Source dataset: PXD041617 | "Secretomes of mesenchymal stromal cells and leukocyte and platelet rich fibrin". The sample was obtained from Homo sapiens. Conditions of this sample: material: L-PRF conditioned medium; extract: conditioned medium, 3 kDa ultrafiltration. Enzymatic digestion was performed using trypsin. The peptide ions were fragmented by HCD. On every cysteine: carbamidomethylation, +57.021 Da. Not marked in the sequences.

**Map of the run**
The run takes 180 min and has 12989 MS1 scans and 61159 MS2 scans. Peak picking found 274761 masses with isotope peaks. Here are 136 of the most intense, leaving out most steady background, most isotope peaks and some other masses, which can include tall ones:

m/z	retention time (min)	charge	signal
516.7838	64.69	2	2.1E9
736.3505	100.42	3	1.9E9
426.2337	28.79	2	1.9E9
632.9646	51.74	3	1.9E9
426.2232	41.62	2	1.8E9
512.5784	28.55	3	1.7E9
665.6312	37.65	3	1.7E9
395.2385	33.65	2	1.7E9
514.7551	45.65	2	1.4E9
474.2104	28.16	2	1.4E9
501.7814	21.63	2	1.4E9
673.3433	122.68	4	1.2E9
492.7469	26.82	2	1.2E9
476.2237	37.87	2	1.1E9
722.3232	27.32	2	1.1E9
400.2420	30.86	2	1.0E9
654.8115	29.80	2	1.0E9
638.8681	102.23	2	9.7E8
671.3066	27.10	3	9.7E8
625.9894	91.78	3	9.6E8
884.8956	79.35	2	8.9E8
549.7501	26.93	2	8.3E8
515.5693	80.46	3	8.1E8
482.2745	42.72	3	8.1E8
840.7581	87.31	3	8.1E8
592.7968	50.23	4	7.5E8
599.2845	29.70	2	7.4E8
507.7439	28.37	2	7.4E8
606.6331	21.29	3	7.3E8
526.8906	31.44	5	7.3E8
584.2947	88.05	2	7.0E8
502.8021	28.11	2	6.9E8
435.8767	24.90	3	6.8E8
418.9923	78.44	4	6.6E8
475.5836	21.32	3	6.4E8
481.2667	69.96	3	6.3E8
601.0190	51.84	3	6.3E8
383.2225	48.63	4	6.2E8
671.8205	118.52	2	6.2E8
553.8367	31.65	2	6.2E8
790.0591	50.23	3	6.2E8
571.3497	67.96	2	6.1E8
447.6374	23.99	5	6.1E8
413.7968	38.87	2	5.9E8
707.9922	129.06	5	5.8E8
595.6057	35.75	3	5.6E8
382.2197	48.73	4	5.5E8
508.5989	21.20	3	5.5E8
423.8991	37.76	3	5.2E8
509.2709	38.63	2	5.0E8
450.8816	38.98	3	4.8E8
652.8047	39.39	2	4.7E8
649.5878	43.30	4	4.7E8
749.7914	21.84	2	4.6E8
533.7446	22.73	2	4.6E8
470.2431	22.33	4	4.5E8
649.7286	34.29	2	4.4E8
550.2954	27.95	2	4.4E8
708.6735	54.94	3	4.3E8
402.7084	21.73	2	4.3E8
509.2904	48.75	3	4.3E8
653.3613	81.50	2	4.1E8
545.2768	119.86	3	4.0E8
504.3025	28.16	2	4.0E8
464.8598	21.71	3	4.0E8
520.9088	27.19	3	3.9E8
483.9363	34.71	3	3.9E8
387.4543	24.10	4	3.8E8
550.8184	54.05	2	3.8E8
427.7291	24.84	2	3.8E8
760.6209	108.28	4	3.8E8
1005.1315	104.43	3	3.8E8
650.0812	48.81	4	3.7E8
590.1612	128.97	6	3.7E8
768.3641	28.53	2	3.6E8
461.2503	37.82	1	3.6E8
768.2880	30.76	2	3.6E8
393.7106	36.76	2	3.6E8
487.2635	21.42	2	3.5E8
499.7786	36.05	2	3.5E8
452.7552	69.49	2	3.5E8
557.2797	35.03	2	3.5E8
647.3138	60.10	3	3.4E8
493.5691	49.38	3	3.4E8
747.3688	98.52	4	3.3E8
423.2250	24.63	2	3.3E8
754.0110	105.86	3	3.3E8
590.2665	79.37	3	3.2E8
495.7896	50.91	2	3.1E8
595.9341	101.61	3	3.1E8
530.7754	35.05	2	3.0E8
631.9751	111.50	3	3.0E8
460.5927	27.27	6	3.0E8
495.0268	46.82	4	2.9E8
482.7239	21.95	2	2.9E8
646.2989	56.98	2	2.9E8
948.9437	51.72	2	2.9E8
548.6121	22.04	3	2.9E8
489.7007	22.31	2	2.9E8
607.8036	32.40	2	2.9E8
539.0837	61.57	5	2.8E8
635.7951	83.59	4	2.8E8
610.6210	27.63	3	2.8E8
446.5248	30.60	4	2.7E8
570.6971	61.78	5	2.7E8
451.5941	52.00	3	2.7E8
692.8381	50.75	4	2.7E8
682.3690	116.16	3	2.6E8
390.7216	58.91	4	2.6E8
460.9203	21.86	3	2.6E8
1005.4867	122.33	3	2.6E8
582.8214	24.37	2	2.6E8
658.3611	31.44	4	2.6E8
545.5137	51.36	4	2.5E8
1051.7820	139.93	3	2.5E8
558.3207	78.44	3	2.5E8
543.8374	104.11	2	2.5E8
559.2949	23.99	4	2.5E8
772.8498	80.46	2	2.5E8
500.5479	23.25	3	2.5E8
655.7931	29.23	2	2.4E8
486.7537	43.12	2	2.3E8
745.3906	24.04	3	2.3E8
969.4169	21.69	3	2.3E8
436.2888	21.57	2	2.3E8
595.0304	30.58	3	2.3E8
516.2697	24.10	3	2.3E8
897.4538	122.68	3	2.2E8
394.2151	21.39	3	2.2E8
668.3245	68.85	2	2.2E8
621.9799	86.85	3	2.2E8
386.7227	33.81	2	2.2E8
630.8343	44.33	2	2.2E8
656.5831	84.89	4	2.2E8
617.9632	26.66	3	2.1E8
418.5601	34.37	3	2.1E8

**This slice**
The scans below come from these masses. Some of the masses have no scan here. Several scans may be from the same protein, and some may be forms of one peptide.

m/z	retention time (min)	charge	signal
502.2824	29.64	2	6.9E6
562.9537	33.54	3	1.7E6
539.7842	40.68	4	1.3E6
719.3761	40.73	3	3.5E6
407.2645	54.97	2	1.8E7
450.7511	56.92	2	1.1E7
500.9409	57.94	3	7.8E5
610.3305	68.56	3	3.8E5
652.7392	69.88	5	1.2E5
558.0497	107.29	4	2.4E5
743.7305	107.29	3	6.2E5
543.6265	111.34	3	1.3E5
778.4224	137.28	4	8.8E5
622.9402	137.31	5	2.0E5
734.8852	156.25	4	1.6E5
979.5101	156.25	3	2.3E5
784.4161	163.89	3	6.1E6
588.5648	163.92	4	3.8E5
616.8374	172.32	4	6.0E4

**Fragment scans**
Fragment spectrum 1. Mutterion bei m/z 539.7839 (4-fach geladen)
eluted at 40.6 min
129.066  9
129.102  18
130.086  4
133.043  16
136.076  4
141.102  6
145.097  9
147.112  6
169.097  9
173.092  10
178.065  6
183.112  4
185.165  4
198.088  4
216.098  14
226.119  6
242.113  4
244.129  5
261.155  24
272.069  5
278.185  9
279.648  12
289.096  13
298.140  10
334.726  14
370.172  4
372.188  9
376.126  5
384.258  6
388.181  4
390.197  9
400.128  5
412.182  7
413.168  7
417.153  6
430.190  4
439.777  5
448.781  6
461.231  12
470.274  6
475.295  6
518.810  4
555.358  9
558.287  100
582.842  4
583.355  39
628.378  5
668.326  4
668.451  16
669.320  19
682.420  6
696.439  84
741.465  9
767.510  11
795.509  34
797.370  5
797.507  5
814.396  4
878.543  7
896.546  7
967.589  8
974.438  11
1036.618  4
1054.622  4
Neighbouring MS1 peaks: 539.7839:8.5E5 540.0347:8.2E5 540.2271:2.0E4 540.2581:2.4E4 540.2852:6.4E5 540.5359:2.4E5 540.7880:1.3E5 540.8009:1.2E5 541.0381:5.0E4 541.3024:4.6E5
Likeliest peptide: LERALLVTASQCQQPAENK, 0.99
Fragment ions: y5 at 558.287 | b6 at 696.439 | b5 at 583.355 | b7 at 795.509 | y2 at 261.155 | y6-17 at 669.320 | y1-18 at 129.102 | immonium C(cam) at 133.043 | SQ internal at 216.098 | QC internal at 289.096 | y4 at 461.231 | y5^2+ at 279.648 | a7 at 767.510 | y8 at 974.438 | TA internal at 173.092 | PAE internal at 298.140 | TA-28 internal at 145.097 | a5 at 555.358 | y3-18 at 372.188 | PA internal at 169.097 | y3 at 390.197 | b9 at 967.589 | b8-18 at 878.543 | b8 at 896.546 | PAEN internal at 412.182 | QCQ internal at 417.153 | y1 at 147.112 | QP internal at 226.119 | b4 at 470.274 | b8^2+ at 448.781 | PA-28 internal at 141.102 | b9-18^2+ at 475.295 | b8-18^2+ at 439.777 | SQC internal at 376.126 | y7-17 at 797.370 | y2-17 at 244.129 | b11-18^2+ at 582.842 | TASQ internal at 388.181 | b10-18 at 1036.618 | b10 at 1054.622 | b10-18^2+ at 518.810 | SQ-18 internal at 198.088 | y7 at 814.396 | y1-17 at 130.086

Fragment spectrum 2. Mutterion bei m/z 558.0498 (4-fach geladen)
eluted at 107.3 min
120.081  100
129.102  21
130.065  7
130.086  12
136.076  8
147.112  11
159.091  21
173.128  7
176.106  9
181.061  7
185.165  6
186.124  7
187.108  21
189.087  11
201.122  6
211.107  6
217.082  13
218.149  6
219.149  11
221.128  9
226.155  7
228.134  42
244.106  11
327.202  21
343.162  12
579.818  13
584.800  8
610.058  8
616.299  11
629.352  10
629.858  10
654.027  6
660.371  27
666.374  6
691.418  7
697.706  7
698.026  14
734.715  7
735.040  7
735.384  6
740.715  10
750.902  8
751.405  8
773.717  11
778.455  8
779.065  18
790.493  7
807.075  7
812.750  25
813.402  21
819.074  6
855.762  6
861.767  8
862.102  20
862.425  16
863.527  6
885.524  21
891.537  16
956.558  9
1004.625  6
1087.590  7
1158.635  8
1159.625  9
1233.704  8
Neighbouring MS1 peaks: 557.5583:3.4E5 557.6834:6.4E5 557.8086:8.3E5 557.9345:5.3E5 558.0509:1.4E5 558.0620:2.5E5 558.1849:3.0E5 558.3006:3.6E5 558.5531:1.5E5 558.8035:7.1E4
Likeliest peptide: SESIQALGWVAMAPKPGPYVK, 0.99
Fragment ions: y6 at 660.371 | y1-18 at 129.102 | y8 at 885.524 | immonium W at 159.091 | y11^2+ at 579.818 | b2 at 217.082 | y1-17 at 130.086 | a2 at 189.087 | b6 at 616.299 | y1 at 147.112 | y12^2+ iso1 at 629.858 | y12^2+ at 629.352 | y9 at 956.558 | immonium Y at 136.076 | y14^2+ iso1 at 751.405 | y11 at 1158.635 | y14^2+ at 750.902 | y10 at 1087.590

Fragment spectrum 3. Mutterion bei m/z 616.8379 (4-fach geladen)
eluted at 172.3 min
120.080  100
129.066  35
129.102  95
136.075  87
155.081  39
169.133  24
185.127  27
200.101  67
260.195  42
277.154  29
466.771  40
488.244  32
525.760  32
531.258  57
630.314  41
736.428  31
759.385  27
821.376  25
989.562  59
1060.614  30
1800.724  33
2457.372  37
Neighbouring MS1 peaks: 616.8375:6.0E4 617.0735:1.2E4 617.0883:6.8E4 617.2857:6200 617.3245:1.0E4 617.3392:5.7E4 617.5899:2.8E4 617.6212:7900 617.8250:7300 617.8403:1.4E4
Likeliest peptide: AGAAPYVQAFDSLLAGPVAEYLKI, 0.90
Fragment ions: immonium F at 120.080 | immonium Y at 136.075 | b3 at 200.101 | y9 at 989.562 | b6 at 531.258 | y2 at 260.195 | b7 at 630.314 | y8^2+ at 466.771 | GP internal at 155.081 | b2 at 129.066 | y6 at 736.428 | y10 at 1060.614 | YL internal at 277.154 | LA internal at 185.127

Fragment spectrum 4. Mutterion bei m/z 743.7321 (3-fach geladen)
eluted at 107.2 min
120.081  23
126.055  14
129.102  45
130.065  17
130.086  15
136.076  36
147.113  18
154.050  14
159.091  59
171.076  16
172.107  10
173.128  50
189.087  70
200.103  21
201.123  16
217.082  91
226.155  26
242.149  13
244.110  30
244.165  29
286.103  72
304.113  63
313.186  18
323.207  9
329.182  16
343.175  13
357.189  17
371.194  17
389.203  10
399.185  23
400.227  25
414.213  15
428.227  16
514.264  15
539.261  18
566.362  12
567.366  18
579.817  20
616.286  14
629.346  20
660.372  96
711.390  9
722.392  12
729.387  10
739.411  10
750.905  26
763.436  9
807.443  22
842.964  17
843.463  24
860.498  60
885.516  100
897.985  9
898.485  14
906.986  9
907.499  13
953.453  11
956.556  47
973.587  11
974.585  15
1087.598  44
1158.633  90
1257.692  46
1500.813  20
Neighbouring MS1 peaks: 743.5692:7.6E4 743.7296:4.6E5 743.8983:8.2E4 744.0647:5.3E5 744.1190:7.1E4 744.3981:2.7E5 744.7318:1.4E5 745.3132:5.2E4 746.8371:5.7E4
The same neutral mass as scan 2, at another charge and at about the same time. The peaks in common include that scan's y6, y8, y9, y10, y11, y11^2+, y12^2+ and y14^2+.
Likeliest peptide: SESIQALGWVAMAPKPGPYVK, 0.99
Fragment ions: y8 at 885.516 | y6 at 660.372 | b2 at 217.082 | y11 at 1158.633 | b3-18 at 286.103 | a2 at 189.087 | b3 at 304.113 | immonium W at 159.091 | SI-28 internal at 173.128 | y9 at 956.556 | y12 at 1257.692 | y1-18 at 129.102 | y10 at 1087.598 | immonium Y at 136.076 | GW internal at 244.110 | y14^2+ at 750.905 | PK internal at 226.155 | y16^2+ iso1 at 843.463 | b4-18 at 399.185 | y15^2+ at 807.443 | QA internal at 200.103 | y14 at 1500.813 | y12^2+ at 629.346 | y11^2+ at 579.817 | IQA internal at 313.186 | y1 at 147.113 | y16^2+ at 842.964 | LGW internal at 357.189 | SI internal at 201.123 | SIQ internal at 329.182 | ALGW internal at 428.227 | y1-17 at 130.086 | GWVA internal at 414.213 | PGPYV internal at 514.264 | y17-17^2+ at 898.485 | b6 at 616.286 | IQ internal at 242.149 | GWV internal at 343.175 | y13^2+ at 722.392 | QA-28 internal at 172.107 | PKP internal at 323.207 | y17^2+ at 906.986

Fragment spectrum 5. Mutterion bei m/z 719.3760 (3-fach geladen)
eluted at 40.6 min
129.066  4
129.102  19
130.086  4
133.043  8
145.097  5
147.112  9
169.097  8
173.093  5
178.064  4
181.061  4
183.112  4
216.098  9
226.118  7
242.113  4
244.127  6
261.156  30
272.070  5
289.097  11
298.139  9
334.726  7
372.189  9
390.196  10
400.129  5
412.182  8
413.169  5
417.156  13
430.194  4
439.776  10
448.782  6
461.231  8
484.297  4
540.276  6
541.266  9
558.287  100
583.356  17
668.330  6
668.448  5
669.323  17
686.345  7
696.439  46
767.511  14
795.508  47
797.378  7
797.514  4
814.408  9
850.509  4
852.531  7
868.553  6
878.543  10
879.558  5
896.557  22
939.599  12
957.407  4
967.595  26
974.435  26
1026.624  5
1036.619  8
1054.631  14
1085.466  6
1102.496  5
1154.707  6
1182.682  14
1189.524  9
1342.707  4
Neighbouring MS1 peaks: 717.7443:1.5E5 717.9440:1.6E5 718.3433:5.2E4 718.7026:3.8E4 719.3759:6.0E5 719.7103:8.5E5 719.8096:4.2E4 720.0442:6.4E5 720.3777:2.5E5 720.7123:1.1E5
The same neutral mass as scan 1, in a different charge state and at about the same time. The peaks in common include that scan's b10, y1, y2, y3, y4, y5, y7 and y8.
Likeliest peptide: LERALLVTASQCQQPAENK, 0.99
Fragment ions: y5 at 558.287 | b7 at 795.508 | b6 at 696.439 | y2 at 261.156 | b9 at 967.595 | y8 at 974.435 | b8 at 896.557 | y1-18 at 129.102 | y6-17 at 669.323 | b5 at 583.356 | a7 at 767.511 | b10 at 1054.631 | b11 at 1182.682 | QCQ internal at 417.156 | a9 at 939.599 | QC internal at 289.097 | y3 at 390.196 | b8-18^2+ at 439.776 | b8-18 at 878.543 | y5-17 at 541.266 | y3-18 at 372.189 | y7 at 814.408 | SQ internal at 216.098 | y1 at 147.112 | PAE internal at 298.139 | y10 at 1189.524 | PAEN internal at 412.182 | b10-18 at 1036.619 | PA internal at 169.097 | y4 at 461.231 | immonium C(cam) at 133.043 | y7-17 at 797.378 | QP internal at 226.118 | y6 at 686.345 | y9-17 at 1085.466 | y2-17 at 244.127 | y6-18 at 668.330 | y5-18 at 540.276 | b8^2+ at 448.782 | TA internal at 173.093 | y9 at 1102.496 | a10 at 1026.624 | a6 at 668.448 | TA-28 internal at 145.097 | y8-17 at 957.407 | y1-17 at 130.086 | b12 at 1342.707 | b9^2+ at 484.297

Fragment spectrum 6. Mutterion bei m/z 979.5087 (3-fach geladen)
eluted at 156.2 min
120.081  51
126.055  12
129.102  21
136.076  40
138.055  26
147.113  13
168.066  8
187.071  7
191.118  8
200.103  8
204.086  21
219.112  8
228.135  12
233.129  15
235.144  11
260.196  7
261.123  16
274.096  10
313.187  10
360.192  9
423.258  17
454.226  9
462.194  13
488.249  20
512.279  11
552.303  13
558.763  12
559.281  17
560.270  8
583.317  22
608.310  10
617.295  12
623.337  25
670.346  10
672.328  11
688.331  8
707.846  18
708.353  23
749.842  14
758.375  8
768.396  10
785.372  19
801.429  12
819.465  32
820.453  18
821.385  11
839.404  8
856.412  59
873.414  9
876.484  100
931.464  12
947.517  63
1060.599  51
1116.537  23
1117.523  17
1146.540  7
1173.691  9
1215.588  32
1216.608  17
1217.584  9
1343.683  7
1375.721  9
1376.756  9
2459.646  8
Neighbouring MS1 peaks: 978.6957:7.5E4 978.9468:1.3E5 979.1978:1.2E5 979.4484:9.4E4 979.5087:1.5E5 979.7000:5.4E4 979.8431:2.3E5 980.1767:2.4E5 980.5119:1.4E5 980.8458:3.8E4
Likeliest peptide: ADSPSKAGAAPYVQAFDSLLAGPVAEYLK, 0.99
Fragment ions: y8 at 876.484 | y9 at 947.517 | b10 at 856.412 | immonium F at 120.081 | y10 at 1060.599 | immonium Y at 136.076 | b13 at 1215.588 | y7 at 819.465 | y5 at 623.337 | b12 at 1116.537 | b15^2+ iso1 at 708.353 | y1-18 at 129.102 | PYVQ internal at 488.249 | b9 at 785.372 | b15^2+ at 707.846 | PYVQA internal at 559.281 | y3 at 423.258 | PY internal at 261.123 | PY-28 internal at 233.129 | y1 at 147.113 | QAFD internal at 462.194 | y4 at 552.303 | VQ internal at 228.135 | b12^2+ at 558.763 | b14^2+ at 672.328 | PSKAGA internal at 512.279 | PSK internal at 313.187 | b13^2+ at 608.310 | b18-18^2+ at 873.414 | y11 at 1173.691 | PYV internal at 360.192 | y13 at 1375.721 | AF internal at 219.112 | PVAEY internal at 560.270 | QA internal at 200.103 | AF-28 internal at 191.118 | b10-17 at 839.404 | y2 at 260.196 | b14 at 1343.683 | b2 at 187.071

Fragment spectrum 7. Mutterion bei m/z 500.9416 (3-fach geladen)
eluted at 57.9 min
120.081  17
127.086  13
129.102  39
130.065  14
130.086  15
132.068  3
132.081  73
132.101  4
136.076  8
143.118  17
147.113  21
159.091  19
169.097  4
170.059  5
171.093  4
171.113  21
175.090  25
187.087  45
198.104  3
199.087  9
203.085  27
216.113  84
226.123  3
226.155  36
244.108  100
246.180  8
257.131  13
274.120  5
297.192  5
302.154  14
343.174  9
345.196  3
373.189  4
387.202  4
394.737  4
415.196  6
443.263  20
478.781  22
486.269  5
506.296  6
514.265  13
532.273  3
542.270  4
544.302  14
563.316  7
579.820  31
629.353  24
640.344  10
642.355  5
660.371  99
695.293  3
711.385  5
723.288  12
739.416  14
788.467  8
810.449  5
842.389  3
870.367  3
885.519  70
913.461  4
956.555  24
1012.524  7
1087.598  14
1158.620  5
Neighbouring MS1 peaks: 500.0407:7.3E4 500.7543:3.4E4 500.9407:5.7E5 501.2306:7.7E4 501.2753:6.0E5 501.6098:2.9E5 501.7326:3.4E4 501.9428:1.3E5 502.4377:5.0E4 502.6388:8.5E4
Compared with scan 2, this peptide measures about 728.37 Da lighter. Shared peaks include that scan's y1, y6, y8, y9, y10, y11^2+ and y12^2+.
Likeliest peptide: GWVAMAPKPGPYVK, 0.99
Fragment ions: b2 at 244.108 | y6 at 660.371 | a2 at 216.113 | y8 at 885.519 | y1-18 at 129.102 | PK internal at 226.155 | y11^2+ at 579.820 | AM internal at 203.085 | AM-28 internal at 175.090 | y9 at 956.555 | y12^2+ at 629.353 | y9^2+ at 478.781 | y1 at 147.113 | VA internal at 171.113 | y8^2+ at 443.263 | immonium W at 159.091 | VA-28 internal at 143.118 | y1-17 at 130.086 | y10 at 1087.598 | y10^2+ at 544.302 | VAM internal at 302.154 | PGPYV internal at 514.265 | PKPGPY internal at 640.344 | b3 at 343.174 | y2 at 246.180 | y7 at 788.467 | immonium Y at 136.076 | y5 at 563.316 | PGPY internal at 415.196 | y4 at 506.296 | AMA internal at 274.120 | APK internal at 297.192 | AP internal at 169.097 | VAMA internal at 373.189 | y7^2+ at 394.737

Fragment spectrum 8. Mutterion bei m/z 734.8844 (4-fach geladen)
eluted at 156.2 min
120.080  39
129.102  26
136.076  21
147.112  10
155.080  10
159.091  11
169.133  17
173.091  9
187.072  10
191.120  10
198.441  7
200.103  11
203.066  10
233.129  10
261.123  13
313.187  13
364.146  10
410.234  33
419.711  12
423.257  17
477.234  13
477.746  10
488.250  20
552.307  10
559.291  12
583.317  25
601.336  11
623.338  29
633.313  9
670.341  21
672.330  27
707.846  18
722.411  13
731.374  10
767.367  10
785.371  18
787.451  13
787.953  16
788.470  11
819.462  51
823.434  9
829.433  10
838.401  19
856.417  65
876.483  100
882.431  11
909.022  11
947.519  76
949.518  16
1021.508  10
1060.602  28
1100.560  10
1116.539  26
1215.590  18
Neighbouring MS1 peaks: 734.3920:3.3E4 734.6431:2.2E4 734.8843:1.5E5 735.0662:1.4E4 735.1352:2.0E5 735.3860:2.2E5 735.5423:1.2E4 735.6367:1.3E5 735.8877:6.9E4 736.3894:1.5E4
The same neutral mass as scan 6, at another charge and at about the same time. Recurring here: that scan's y1, y3, y4, y5, y7, y8, y9 and y10.
Likeliest peptide: ADSPSKAGAAPYVQAFDSLLAGPVAEYLK, 0.99
Fragment ions: y8 at 876.483 | y9 at 947.519 | b10 at 856.417 | y7 at 819.462 | immonium F at 120.080 | y7^2+ at 410.234 | y5 at 623.338 | y10 at 1060.602 | b14^2+ at 672.330 | y1-18 at 129.102 | b12 at 1116.539 | immonium Y at 136.076 | PYVQ internal at 488.250 | b10-18 at 838.401 | b13 at 1215.590 | b15^2+ at 707.846 | b9 at 785.371 | y3 at 423.257 | y6 at 722.411 | PSK internal at 313.187 | b11^2+ at 477.234 | PY internal at 261.123 | b10-18^2+ at 419.711 | QA internal at 200.103 | b18^2+ at 882.431 | b9-18 at 767.367 | DS internal at 203.066 | y1 at 147.112 | PY-28 internal at 233.129 | y4 at 552.307 | b2 at 187.072 | GP internal at 155.080

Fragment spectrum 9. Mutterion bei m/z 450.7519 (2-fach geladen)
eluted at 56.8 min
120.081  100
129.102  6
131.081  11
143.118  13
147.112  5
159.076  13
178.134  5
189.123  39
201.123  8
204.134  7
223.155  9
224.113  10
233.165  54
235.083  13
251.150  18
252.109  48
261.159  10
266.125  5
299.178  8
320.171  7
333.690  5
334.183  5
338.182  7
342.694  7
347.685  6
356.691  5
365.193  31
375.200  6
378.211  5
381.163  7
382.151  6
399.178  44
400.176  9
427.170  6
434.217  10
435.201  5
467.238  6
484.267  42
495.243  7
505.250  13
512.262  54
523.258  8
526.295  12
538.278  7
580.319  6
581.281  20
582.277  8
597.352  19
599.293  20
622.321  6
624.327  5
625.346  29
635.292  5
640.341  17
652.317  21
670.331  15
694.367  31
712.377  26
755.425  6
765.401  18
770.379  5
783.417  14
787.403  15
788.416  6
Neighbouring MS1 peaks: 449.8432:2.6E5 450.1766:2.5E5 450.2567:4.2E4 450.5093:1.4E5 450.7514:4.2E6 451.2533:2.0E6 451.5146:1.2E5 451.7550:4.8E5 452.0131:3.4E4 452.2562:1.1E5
Likeliest peptide: LFNHLSAV, 0.99
Fragment ions: immonium F at 120.081 | b4 at 512.262 | a2 at 233.165 | NH internal at 252.109 | FNH internal at 399.178 | a4 at 484.267 | y2 at 189.123 | NHL internal at 365.193 | b6-18 at 694.367 | b5 at 625.346 | b6 at 712.377 | a5 at 597.352 | HL internal at 251.150 | b7-18 at 765.401 | y6 at 640.341 | y7 at 787.403 | b7 at 783.417 | SA internal at 159.076 | y5 at 526.295 | SA-28 internal at 131.081 | NH-28 internal at 224.113 | b2 at 261.159 | HL-28 internal at 223.155 | LS internal at 201.123 | HLS internal at 338.182 | HLS-18 internal at 320.171 | b6-18^2+ at 347.685 | b3 at 375.200 | y7-17 at 770.379 | b6^2+ at 356.691

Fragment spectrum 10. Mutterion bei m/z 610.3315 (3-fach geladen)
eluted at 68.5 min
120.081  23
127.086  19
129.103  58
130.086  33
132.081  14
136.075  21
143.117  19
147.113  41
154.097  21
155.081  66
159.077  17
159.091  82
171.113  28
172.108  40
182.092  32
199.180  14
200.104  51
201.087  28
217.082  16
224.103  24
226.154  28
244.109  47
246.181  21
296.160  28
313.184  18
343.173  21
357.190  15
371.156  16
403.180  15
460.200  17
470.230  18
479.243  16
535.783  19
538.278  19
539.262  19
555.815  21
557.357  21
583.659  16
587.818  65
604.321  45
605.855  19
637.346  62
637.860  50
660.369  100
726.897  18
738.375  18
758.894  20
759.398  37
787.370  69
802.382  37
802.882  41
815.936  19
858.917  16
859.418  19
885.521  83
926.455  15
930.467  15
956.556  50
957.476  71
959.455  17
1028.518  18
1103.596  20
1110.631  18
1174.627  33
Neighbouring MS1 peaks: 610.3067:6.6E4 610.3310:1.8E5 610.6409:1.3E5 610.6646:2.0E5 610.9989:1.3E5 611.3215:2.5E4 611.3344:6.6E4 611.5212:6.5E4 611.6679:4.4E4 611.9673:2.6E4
Relative to scan 7, the neutral mass is about 328.17 Da heavier. Shared peaks include that scan's y1, y2, y6, y8 and y9.
Likeliest peptide: QALGWVAM[Oxidation]APKPGPYVK, 0.99
Fragment ions: y6 at 660.369 | y8 at 885.521 | immonium W at 159.091 | PG internal at 155.081 | y11^2+ at 587.818 | y12^2+ at 637.346 | y1-18 at 129.103 | b2 at 200.104 | y9 at 956.556 | GW internal at 244.109 | p-18^3+ at 604.321 | y1 at 147.113 | a2 at 172.108 | y14^2+ iso1 at 759.398 | y11 at 1174.627 | y1-17 at 130.086 | b2-18 at 182.092 | LG internal at 171.113 | b3-17 at 296.160 | PK internal at 226.154 | y11-64^2+ at 555.815 | immonium Y at 136.075 | y2 at 246.181 | y14^2+ at 758.894 | y10 at 1103.596 | b5-18 at 538.278 | LG-28 internal at 143.117 | b5-17 at 539.262 | PG-28 internal at 127.086 | b3 at 313.184 | y11-64 at 1110.631 | LGW internal at 357.190 | b9-18 at 926.455

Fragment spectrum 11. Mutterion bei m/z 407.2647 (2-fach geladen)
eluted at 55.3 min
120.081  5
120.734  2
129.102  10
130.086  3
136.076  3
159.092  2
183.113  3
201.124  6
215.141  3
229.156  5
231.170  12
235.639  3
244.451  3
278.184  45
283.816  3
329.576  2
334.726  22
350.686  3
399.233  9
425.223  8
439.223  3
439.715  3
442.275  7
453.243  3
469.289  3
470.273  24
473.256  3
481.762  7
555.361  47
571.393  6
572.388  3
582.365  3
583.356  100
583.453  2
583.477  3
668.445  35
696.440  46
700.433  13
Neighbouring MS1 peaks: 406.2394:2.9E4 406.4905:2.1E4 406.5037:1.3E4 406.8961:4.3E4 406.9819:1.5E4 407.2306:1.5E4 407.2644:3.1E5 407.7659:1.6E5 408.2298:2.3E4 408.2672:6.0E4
Against scan 1, this peptide measures about 1342.59 Da lighter. Shared peaks include that scan's b4, b5 and b6.
Likeliest peptide: LERALLV, 0.99
Fragment ions: b5 at 583.356 | a5 at 555.361 | b6 at 696.440 | a6 at 668.445 | b4 at 470.273 | y6 at 700.433 | y2 at 231.170 | b3 at 399.233 | a4 at 442.275 | y5 at 571.393 | a2 at 215.141 | b4-17 at 453.243 | b4^2+ at 235.639

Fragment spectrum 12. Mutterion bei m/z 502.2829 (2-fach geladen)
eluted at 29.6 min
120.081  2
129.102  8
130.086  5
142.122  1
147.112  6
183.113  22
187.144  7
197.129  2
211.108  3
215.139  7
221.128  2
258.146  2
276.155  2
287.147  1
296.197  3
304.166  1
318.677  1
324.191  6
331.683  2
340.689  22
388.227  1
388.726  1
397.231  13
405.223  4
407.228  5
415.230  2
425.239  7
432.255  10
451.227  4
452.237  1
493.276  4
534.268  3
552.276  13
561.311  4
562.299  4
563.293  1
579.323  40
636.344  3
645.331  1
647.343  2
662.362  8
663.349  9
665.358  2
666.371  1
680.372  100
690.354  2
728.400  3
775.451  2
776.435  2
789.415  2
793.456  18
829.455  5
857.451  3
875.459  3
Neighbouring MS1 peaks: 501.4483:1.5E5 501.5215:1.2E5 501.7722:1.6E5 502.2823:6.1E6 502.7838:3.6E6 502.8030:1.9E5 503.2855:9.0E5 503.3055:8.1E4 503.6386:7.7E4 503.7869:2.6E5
Likeliest peptide: [Glu->pyro-Glu]-EVITFREK, 0.75; else none of these, 0.25
Fragment ions: y5 at 680.372 | y4 at 579.323 | y5^2+ at 340.689 | a2 at 183.113 | y6 at 793.456 | y6^2+ at 397.231 | y3 at 432.255 | y5-17 at 663.349 | y5-18 at 662.362 | y1-18 at 129.102 | b4 at 425.239 | IT-28 internal at 187.144 | IT internal at 215.139 | y1 at 147.112 | b3 at 324.191 | y1-17 at 130.086 | b4-18 at 407.228 | a7 at 829.455 | y4-17 at 562.299 | TFR internal at 405.223 | p-18^2+ at 493.276 | y4-18 at 561.311 | b7 at 857.451 | TFRE internal at 534.268 | b2 at 211.108 | a3 at 296.197 | y3-17 at 415.230 | y2 at 276.155 | immonium F at 120.081 | y2-18 at 258.146 | y6-17 at 776.435 | y6-18 at 775.451 | y5-18^2+ at 331.683 | IT-18 internal at 197.129 | y6-18^2+ iso1 at 388.726 | y6-18^2+ at 388.227

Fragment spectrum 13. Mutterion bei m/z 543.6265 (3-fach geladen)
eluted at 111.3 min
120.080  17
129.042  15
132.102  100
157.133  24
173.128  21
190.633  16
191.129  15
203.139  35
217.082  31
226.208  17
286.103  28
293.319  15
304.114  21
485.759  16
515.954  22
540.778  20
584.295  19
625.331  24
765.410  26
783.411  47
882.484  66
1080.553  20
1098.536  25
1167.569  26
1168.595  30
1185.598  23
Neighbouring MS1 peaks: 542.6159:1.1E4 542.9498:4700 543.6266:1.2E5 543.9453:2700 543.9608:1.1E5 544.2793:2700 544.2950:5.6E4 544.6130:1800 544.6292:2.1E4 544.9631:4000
Likeliest peptide: LFNHLSAVSESIQAL, 0.90
Fragment ions: y1 at 132.102 | b8 at 882.484 | b7 at 783.411 | y2 at 203.139 | SE internal at 217.082 | SES-18 internal at 286.103 | b7-18 at 765.410 | b11-18 at 1167.569 | b10 at 1098.536 | b11 at 1185.598 | SES internal at 304.114 | b10-18^2+ at 540.778 | b10-18 at 1080.553 | b11-18^2+ at 584.295 | immonium F at 120.080

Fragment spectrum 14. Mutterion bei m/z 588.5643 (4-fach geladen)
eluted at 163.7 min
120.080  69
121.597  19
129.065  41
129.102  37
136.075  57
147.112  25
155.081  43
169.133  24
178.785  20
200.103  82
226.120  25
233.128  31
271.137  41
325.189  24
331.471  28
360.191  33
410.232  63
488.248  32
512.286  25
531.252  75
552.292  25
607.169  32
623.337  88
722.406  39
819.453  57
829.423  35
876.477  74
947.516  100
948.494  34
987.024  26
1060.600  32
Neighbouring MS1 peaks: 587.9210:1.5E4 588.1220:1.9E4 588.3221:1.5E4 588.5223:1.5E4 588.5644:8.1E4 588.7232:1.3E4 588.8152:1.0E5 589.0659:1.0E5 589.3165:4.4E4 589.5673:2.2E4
Relative to scan 3, this peptide measures about 113.09 Da lighter. The peaks in common include that scan's b2, b3 and b6. Shifted by that mass, divided by the ion's charge: scan 3's y6 to 623.337 (y5 here), y8^2+ to 410.232 (y7^2+ here), y9 to 876.477 (y8 here), y10 to 947.516 (y9 here).
Likeliest peptide: AGAAPYVQAFDSLLAGPVAEYLK, 0.99
Fragment ions: y9 at 947.516 | y5 at 623.337 | b3 at 200.103 | b6 at 531.252 | y8 at 876.477 | immonium F at 120.080 | y7^2+ at 410.232 | immonium Y at 136.075 | y7 at 819.453 | GP internal at 155.081 | b2 at 129.065 | b4 at 271.137 | y6 at 722.406 | y1-18 at 129.102 | b9 at 829.423 | PYV internal at 360.191 | PYVQ internal at 488.248 | y10 at 1060.600 | y1 at 147.112

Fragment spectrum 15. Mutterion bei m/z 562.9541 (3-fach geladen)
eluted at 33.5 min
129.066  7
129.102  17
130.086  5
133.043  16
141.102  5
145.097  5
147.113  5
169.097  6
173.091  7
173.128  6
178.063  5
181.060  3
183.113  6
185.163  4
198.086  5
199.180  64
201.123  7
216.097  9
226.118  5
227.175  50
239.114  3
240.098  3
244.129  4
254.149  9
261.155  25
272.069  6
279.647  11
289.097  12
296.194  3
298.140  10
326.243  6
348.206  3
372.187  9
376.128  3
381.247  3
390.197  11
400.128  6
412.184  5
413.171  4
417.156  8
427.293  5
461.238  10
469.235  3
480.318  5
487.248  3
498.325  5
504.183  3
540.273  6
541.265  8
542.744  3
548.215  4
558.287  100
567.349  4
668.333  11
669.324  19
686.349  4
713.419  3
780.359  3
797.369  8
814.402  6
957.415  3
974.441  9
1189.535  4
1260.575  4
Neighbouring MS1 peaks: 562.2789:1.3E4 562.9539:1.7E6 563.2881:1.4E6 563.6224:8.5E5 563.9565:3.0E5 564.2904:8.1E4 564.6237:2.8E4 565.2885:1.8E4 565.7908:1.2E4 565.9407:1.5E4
Relative to scan 5, this peptide measures about 469.27 Da lighter. Recurring here: scan 5's y2, y3, y4, y5, y6, y7, y8 and y10. Moved by the same mass: scan 5's b6 to 227.175 (b2 here), b7 to 326.243 (b3 here), b8 to 427.293 (b4 here), b9 to 498.325 (b5 here), b11 to 713.419 (b7 here).
Likeliest peptide: LLVTASQCQQPAENK, 0.99
Fragment ions: y5 at 558.287 | a2 at 199.180 | b2 at 227.175 | y2 at 261.155 | y6-17 at 669.324 | y1-18 at 129.102 | immonium C(cam) at 133.043 | QC internal at 289.097 | y5^2+ at 279.647 | y6-18 at 668.333 | y3 at 390.197 | y4 at 461.238 | PAE internal at 298.140 | SQ internal at 216.097 | y8 at 974.441 | y3-18 at 372.187 | y5-17 at 541.265 | y7-17 at 797.369 | QCQ internal at 417.156 | VT internal at 201.123 | TA internal at 173.091 | VT-18 internal at 183.113 | PA internal at 169.097 | y7 at 814.402 | VT-28 internal at 173.128 | y5-18 at 540.273 | b3 at 326.243 | PAEN internal at 412.184 | PA-28 internal at 141.102 | TA-28 internal at 145.097 | y1-17 at 130.086 | b5-18 at 480.318 | SQ-18 internal at 198.086 | QP internal at 226.118 | b5 at 498.325 | y1 at 147.113 | b4 at 427.293 | y2-17 at 244.129 | b6-18 at 567.349 | y10 at 1189.535 | y6 at 686.349 | y11 at 1260.575 | y8-17 at 957.415 | SQC internal at 376.128 | y9-18^2+ at 542.744 | b7 at 713.419

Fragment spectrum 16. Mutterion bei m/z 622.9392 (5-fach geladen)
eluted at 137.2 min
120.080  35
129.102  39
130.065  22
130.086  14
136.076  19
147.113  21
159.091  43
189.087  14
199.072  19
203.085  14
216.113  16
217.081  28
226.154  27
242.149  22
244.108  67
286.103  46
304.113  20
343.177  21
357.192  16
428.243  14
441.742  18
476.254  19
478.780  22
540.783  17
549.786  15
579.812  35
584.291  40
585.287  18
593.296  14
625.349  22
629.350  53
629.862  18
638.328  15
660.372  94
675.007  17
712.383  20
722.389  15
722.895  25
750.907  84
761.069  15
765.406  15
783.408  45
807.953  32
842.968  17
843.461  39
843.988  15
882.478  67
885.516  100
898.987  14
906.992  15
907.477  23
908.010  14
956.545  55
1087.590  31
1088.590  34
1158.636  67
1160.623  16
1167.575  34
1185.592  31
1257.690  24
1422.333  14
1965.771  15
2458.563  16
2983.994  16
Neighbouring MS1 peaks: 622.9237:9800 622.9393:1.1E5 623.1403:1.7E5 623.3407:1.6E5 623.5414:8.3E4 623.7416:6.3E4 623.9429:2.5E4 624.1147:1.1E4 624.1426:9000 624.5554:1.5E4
Relative to scan 4, the neutral mass is about 881.49 Da heavier. Shared peaks include that scan's y11, y11^2+, y12, y12^2+, y13^2+, y14^2+, y16^2+ and y17^2+. Shifted by that mass: that scan's b3 to 1185.592 (b11 here).
Likeliest peptide: LFNHLSAVSESIQALGWVAMAPKPGPYVK, 0.99
Fragment ions: y8 at 885.516 | y6 at 660.372 | y14^2+ at 750.907 | y11 at 1158.636 | b8 at 882.478 | GW internal at 244.108 | y9 at 956.545 | y12^2+ at 629.350 | SES-18 internal at 286.103 | b7 at 783.408 | immonium W at 159.091 | b11-18^2+ at 584.291 | y1-18 at 129.102 | y11^2+ at 579.812 | immonium F at 120.080 | y10 iso1 at 1088.590 | b11-18 at 1167.575 | y10 at 1087.590 | b11 at 1185.592 | SE internal at 217.081 | PK internal at 226.154 | y13^2+ iso1 at 722.895 | y12 at 1257.690 | b5 at 625.349 | IQ internal at 242.149 | y9^2+ at 478.780 | GWV internal at 343.177 | y1 at 147.113 | b6 at 712.383 | SES internal at 304.113 | immonium Y at 136.076 | SE-18 internal at 199.072 | b9-18^2+ at 476.254 | b8^2+ at 441.742 | y16^2+ at 842.968 | b10-18^2+ at 540.783 | b3-18 at 357.192 | GW-28 internal at 216.113 | y17^2+ at 906.992 | b7-18 at 765.406 | y13^2+ at 722.389 | b10^2+ at 549.786 | y1-17 at 130.086 | AM internal at 203.085 | SE-28 internal at 189.087 | b11^2+ at 593.296

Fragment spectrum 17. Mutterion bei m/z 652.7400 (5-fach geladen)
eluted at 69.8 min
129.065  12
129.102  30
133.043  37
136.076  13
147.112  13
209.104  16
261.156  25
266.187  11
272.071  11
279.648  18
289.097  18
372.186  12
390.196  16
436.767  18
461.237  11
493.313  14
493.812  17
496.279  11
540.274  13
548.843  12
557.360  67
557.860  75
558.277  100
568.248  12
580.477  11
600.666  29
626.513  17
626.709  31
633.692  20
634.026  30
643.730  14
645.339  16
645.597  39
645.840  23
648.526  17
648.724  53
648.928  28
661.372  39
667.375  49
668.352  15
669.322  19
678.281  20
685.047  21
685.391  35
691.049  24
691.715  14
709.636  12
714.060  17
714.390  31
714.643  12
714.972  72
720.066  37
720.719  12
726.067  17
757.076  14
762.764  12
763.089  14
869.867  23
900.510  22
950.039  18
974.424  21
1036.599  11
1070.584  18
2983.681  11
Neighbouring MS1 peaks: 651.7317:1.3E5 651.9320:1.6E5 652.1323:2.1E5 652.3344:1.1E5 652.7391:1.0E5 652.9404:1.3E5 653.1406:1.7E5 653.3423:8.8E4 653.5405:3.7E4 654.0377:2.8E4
Compared with scan 1, the neutral mass is about 1103.56 Da heavier. The peaks in common include that scan's y1, y2, y3, y4, y5, y5^2+ and y8.
Likeliest peptide: HAEMVHTGLKLERALLVTASQCQQPAENK, 0.90
Fragment ions: y5 at 558.277 | b18^3+ at 667.375 | immonium C(cam) at 133.043 | b20^3+ at 720.066 | y1-18 at 129.102 | b17^3+ iso1 at 634.026 | b16^3+ at 600.666 | y2 at 261.156 | b19^3+ at 691.049 | b16^2+ at 900.510 | y8 at 974.424 | b17^3+ at 633.692 | y6-17 at 669.322 | b17^2+ at 950.039 | y5^2+ at 279.648 | b20-18^2+ at 1070.584 | y3 at 390.196 | b2 at 209.104 | y1 at 147.112 | y5-18 at 540.274 | y3-18 at 372.186 | b21^3+ at 762.764 | b5 at 568.248 | y4 at 461.237

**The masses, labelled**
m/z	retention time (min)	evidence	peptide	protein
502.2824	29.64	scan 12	[Glu->pyro-Glu]-EVITFREK (uncertain)	CAP1, if the peptide is right
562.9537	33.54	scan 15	LLVTASQCQQPAENK	CAP1
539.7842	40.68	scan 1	LERALLVTASQCQQPAENK	CAP1
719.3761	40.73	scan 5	LERALLVTASQCQQPAENK	CAP1
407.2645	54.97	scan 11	LERALLV	CAP1
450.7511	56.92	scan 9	LFNHLSAV	CAP1
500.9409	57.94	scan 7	GWVAMAPKPGPYVK	CAP1
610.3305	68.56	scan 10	QALGWVAM[Oxidation]APKPGPYVK	CAP1
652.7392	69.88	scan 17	HAEMVHTGLKLERALLVTASQCQQPAENK	CAP1
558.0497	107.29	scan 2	SESIQALGWVAMAPKPGPYVK	CAP1
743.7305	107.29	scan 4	SESIQALGWVAMAPKPGPYVK	CAP1
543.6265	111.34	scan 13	LFNHLSAVSESIQAL	CAP1
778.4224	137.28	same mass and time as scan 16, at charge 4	LFNHLSAVSESIQALGWVAMAPKPGPYVK	CAP1
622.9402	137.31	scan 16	LFNHLSAVSESIQALGWVAMAPKPGPYVK	CAP1
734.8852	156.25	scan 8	ADSPSKAGAAPYVQAFDSLLAGPVAEYLK	CAP1
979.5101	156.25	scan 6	ADSPSKAGAAPYVQAFDSLLAGPVAEYLK	CAP1
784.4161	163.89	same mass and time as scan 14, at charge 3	AGAAPYVQAFDSLLAGPVAEYLK	CAP1
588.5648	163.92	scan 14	AGAAPYVQAFDSLLAGPVAEYLK	CAP1
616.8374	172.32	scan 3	AGAAPYVQAFDSLLAGPVAEYLKI	CAP1

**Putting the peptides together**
- Scans 1, 2, 3, 4, 5, 6, 7, 8, 9, 10, 11, 13, 14, 15, 16 and 17: 13 peptides of Adenylyl cyclase-associated protein 1 (CAP1, Q01518). These scans cover residues 32-61, 72-100 and 127-155 of its 475 residues. Scan 12 may belong here too.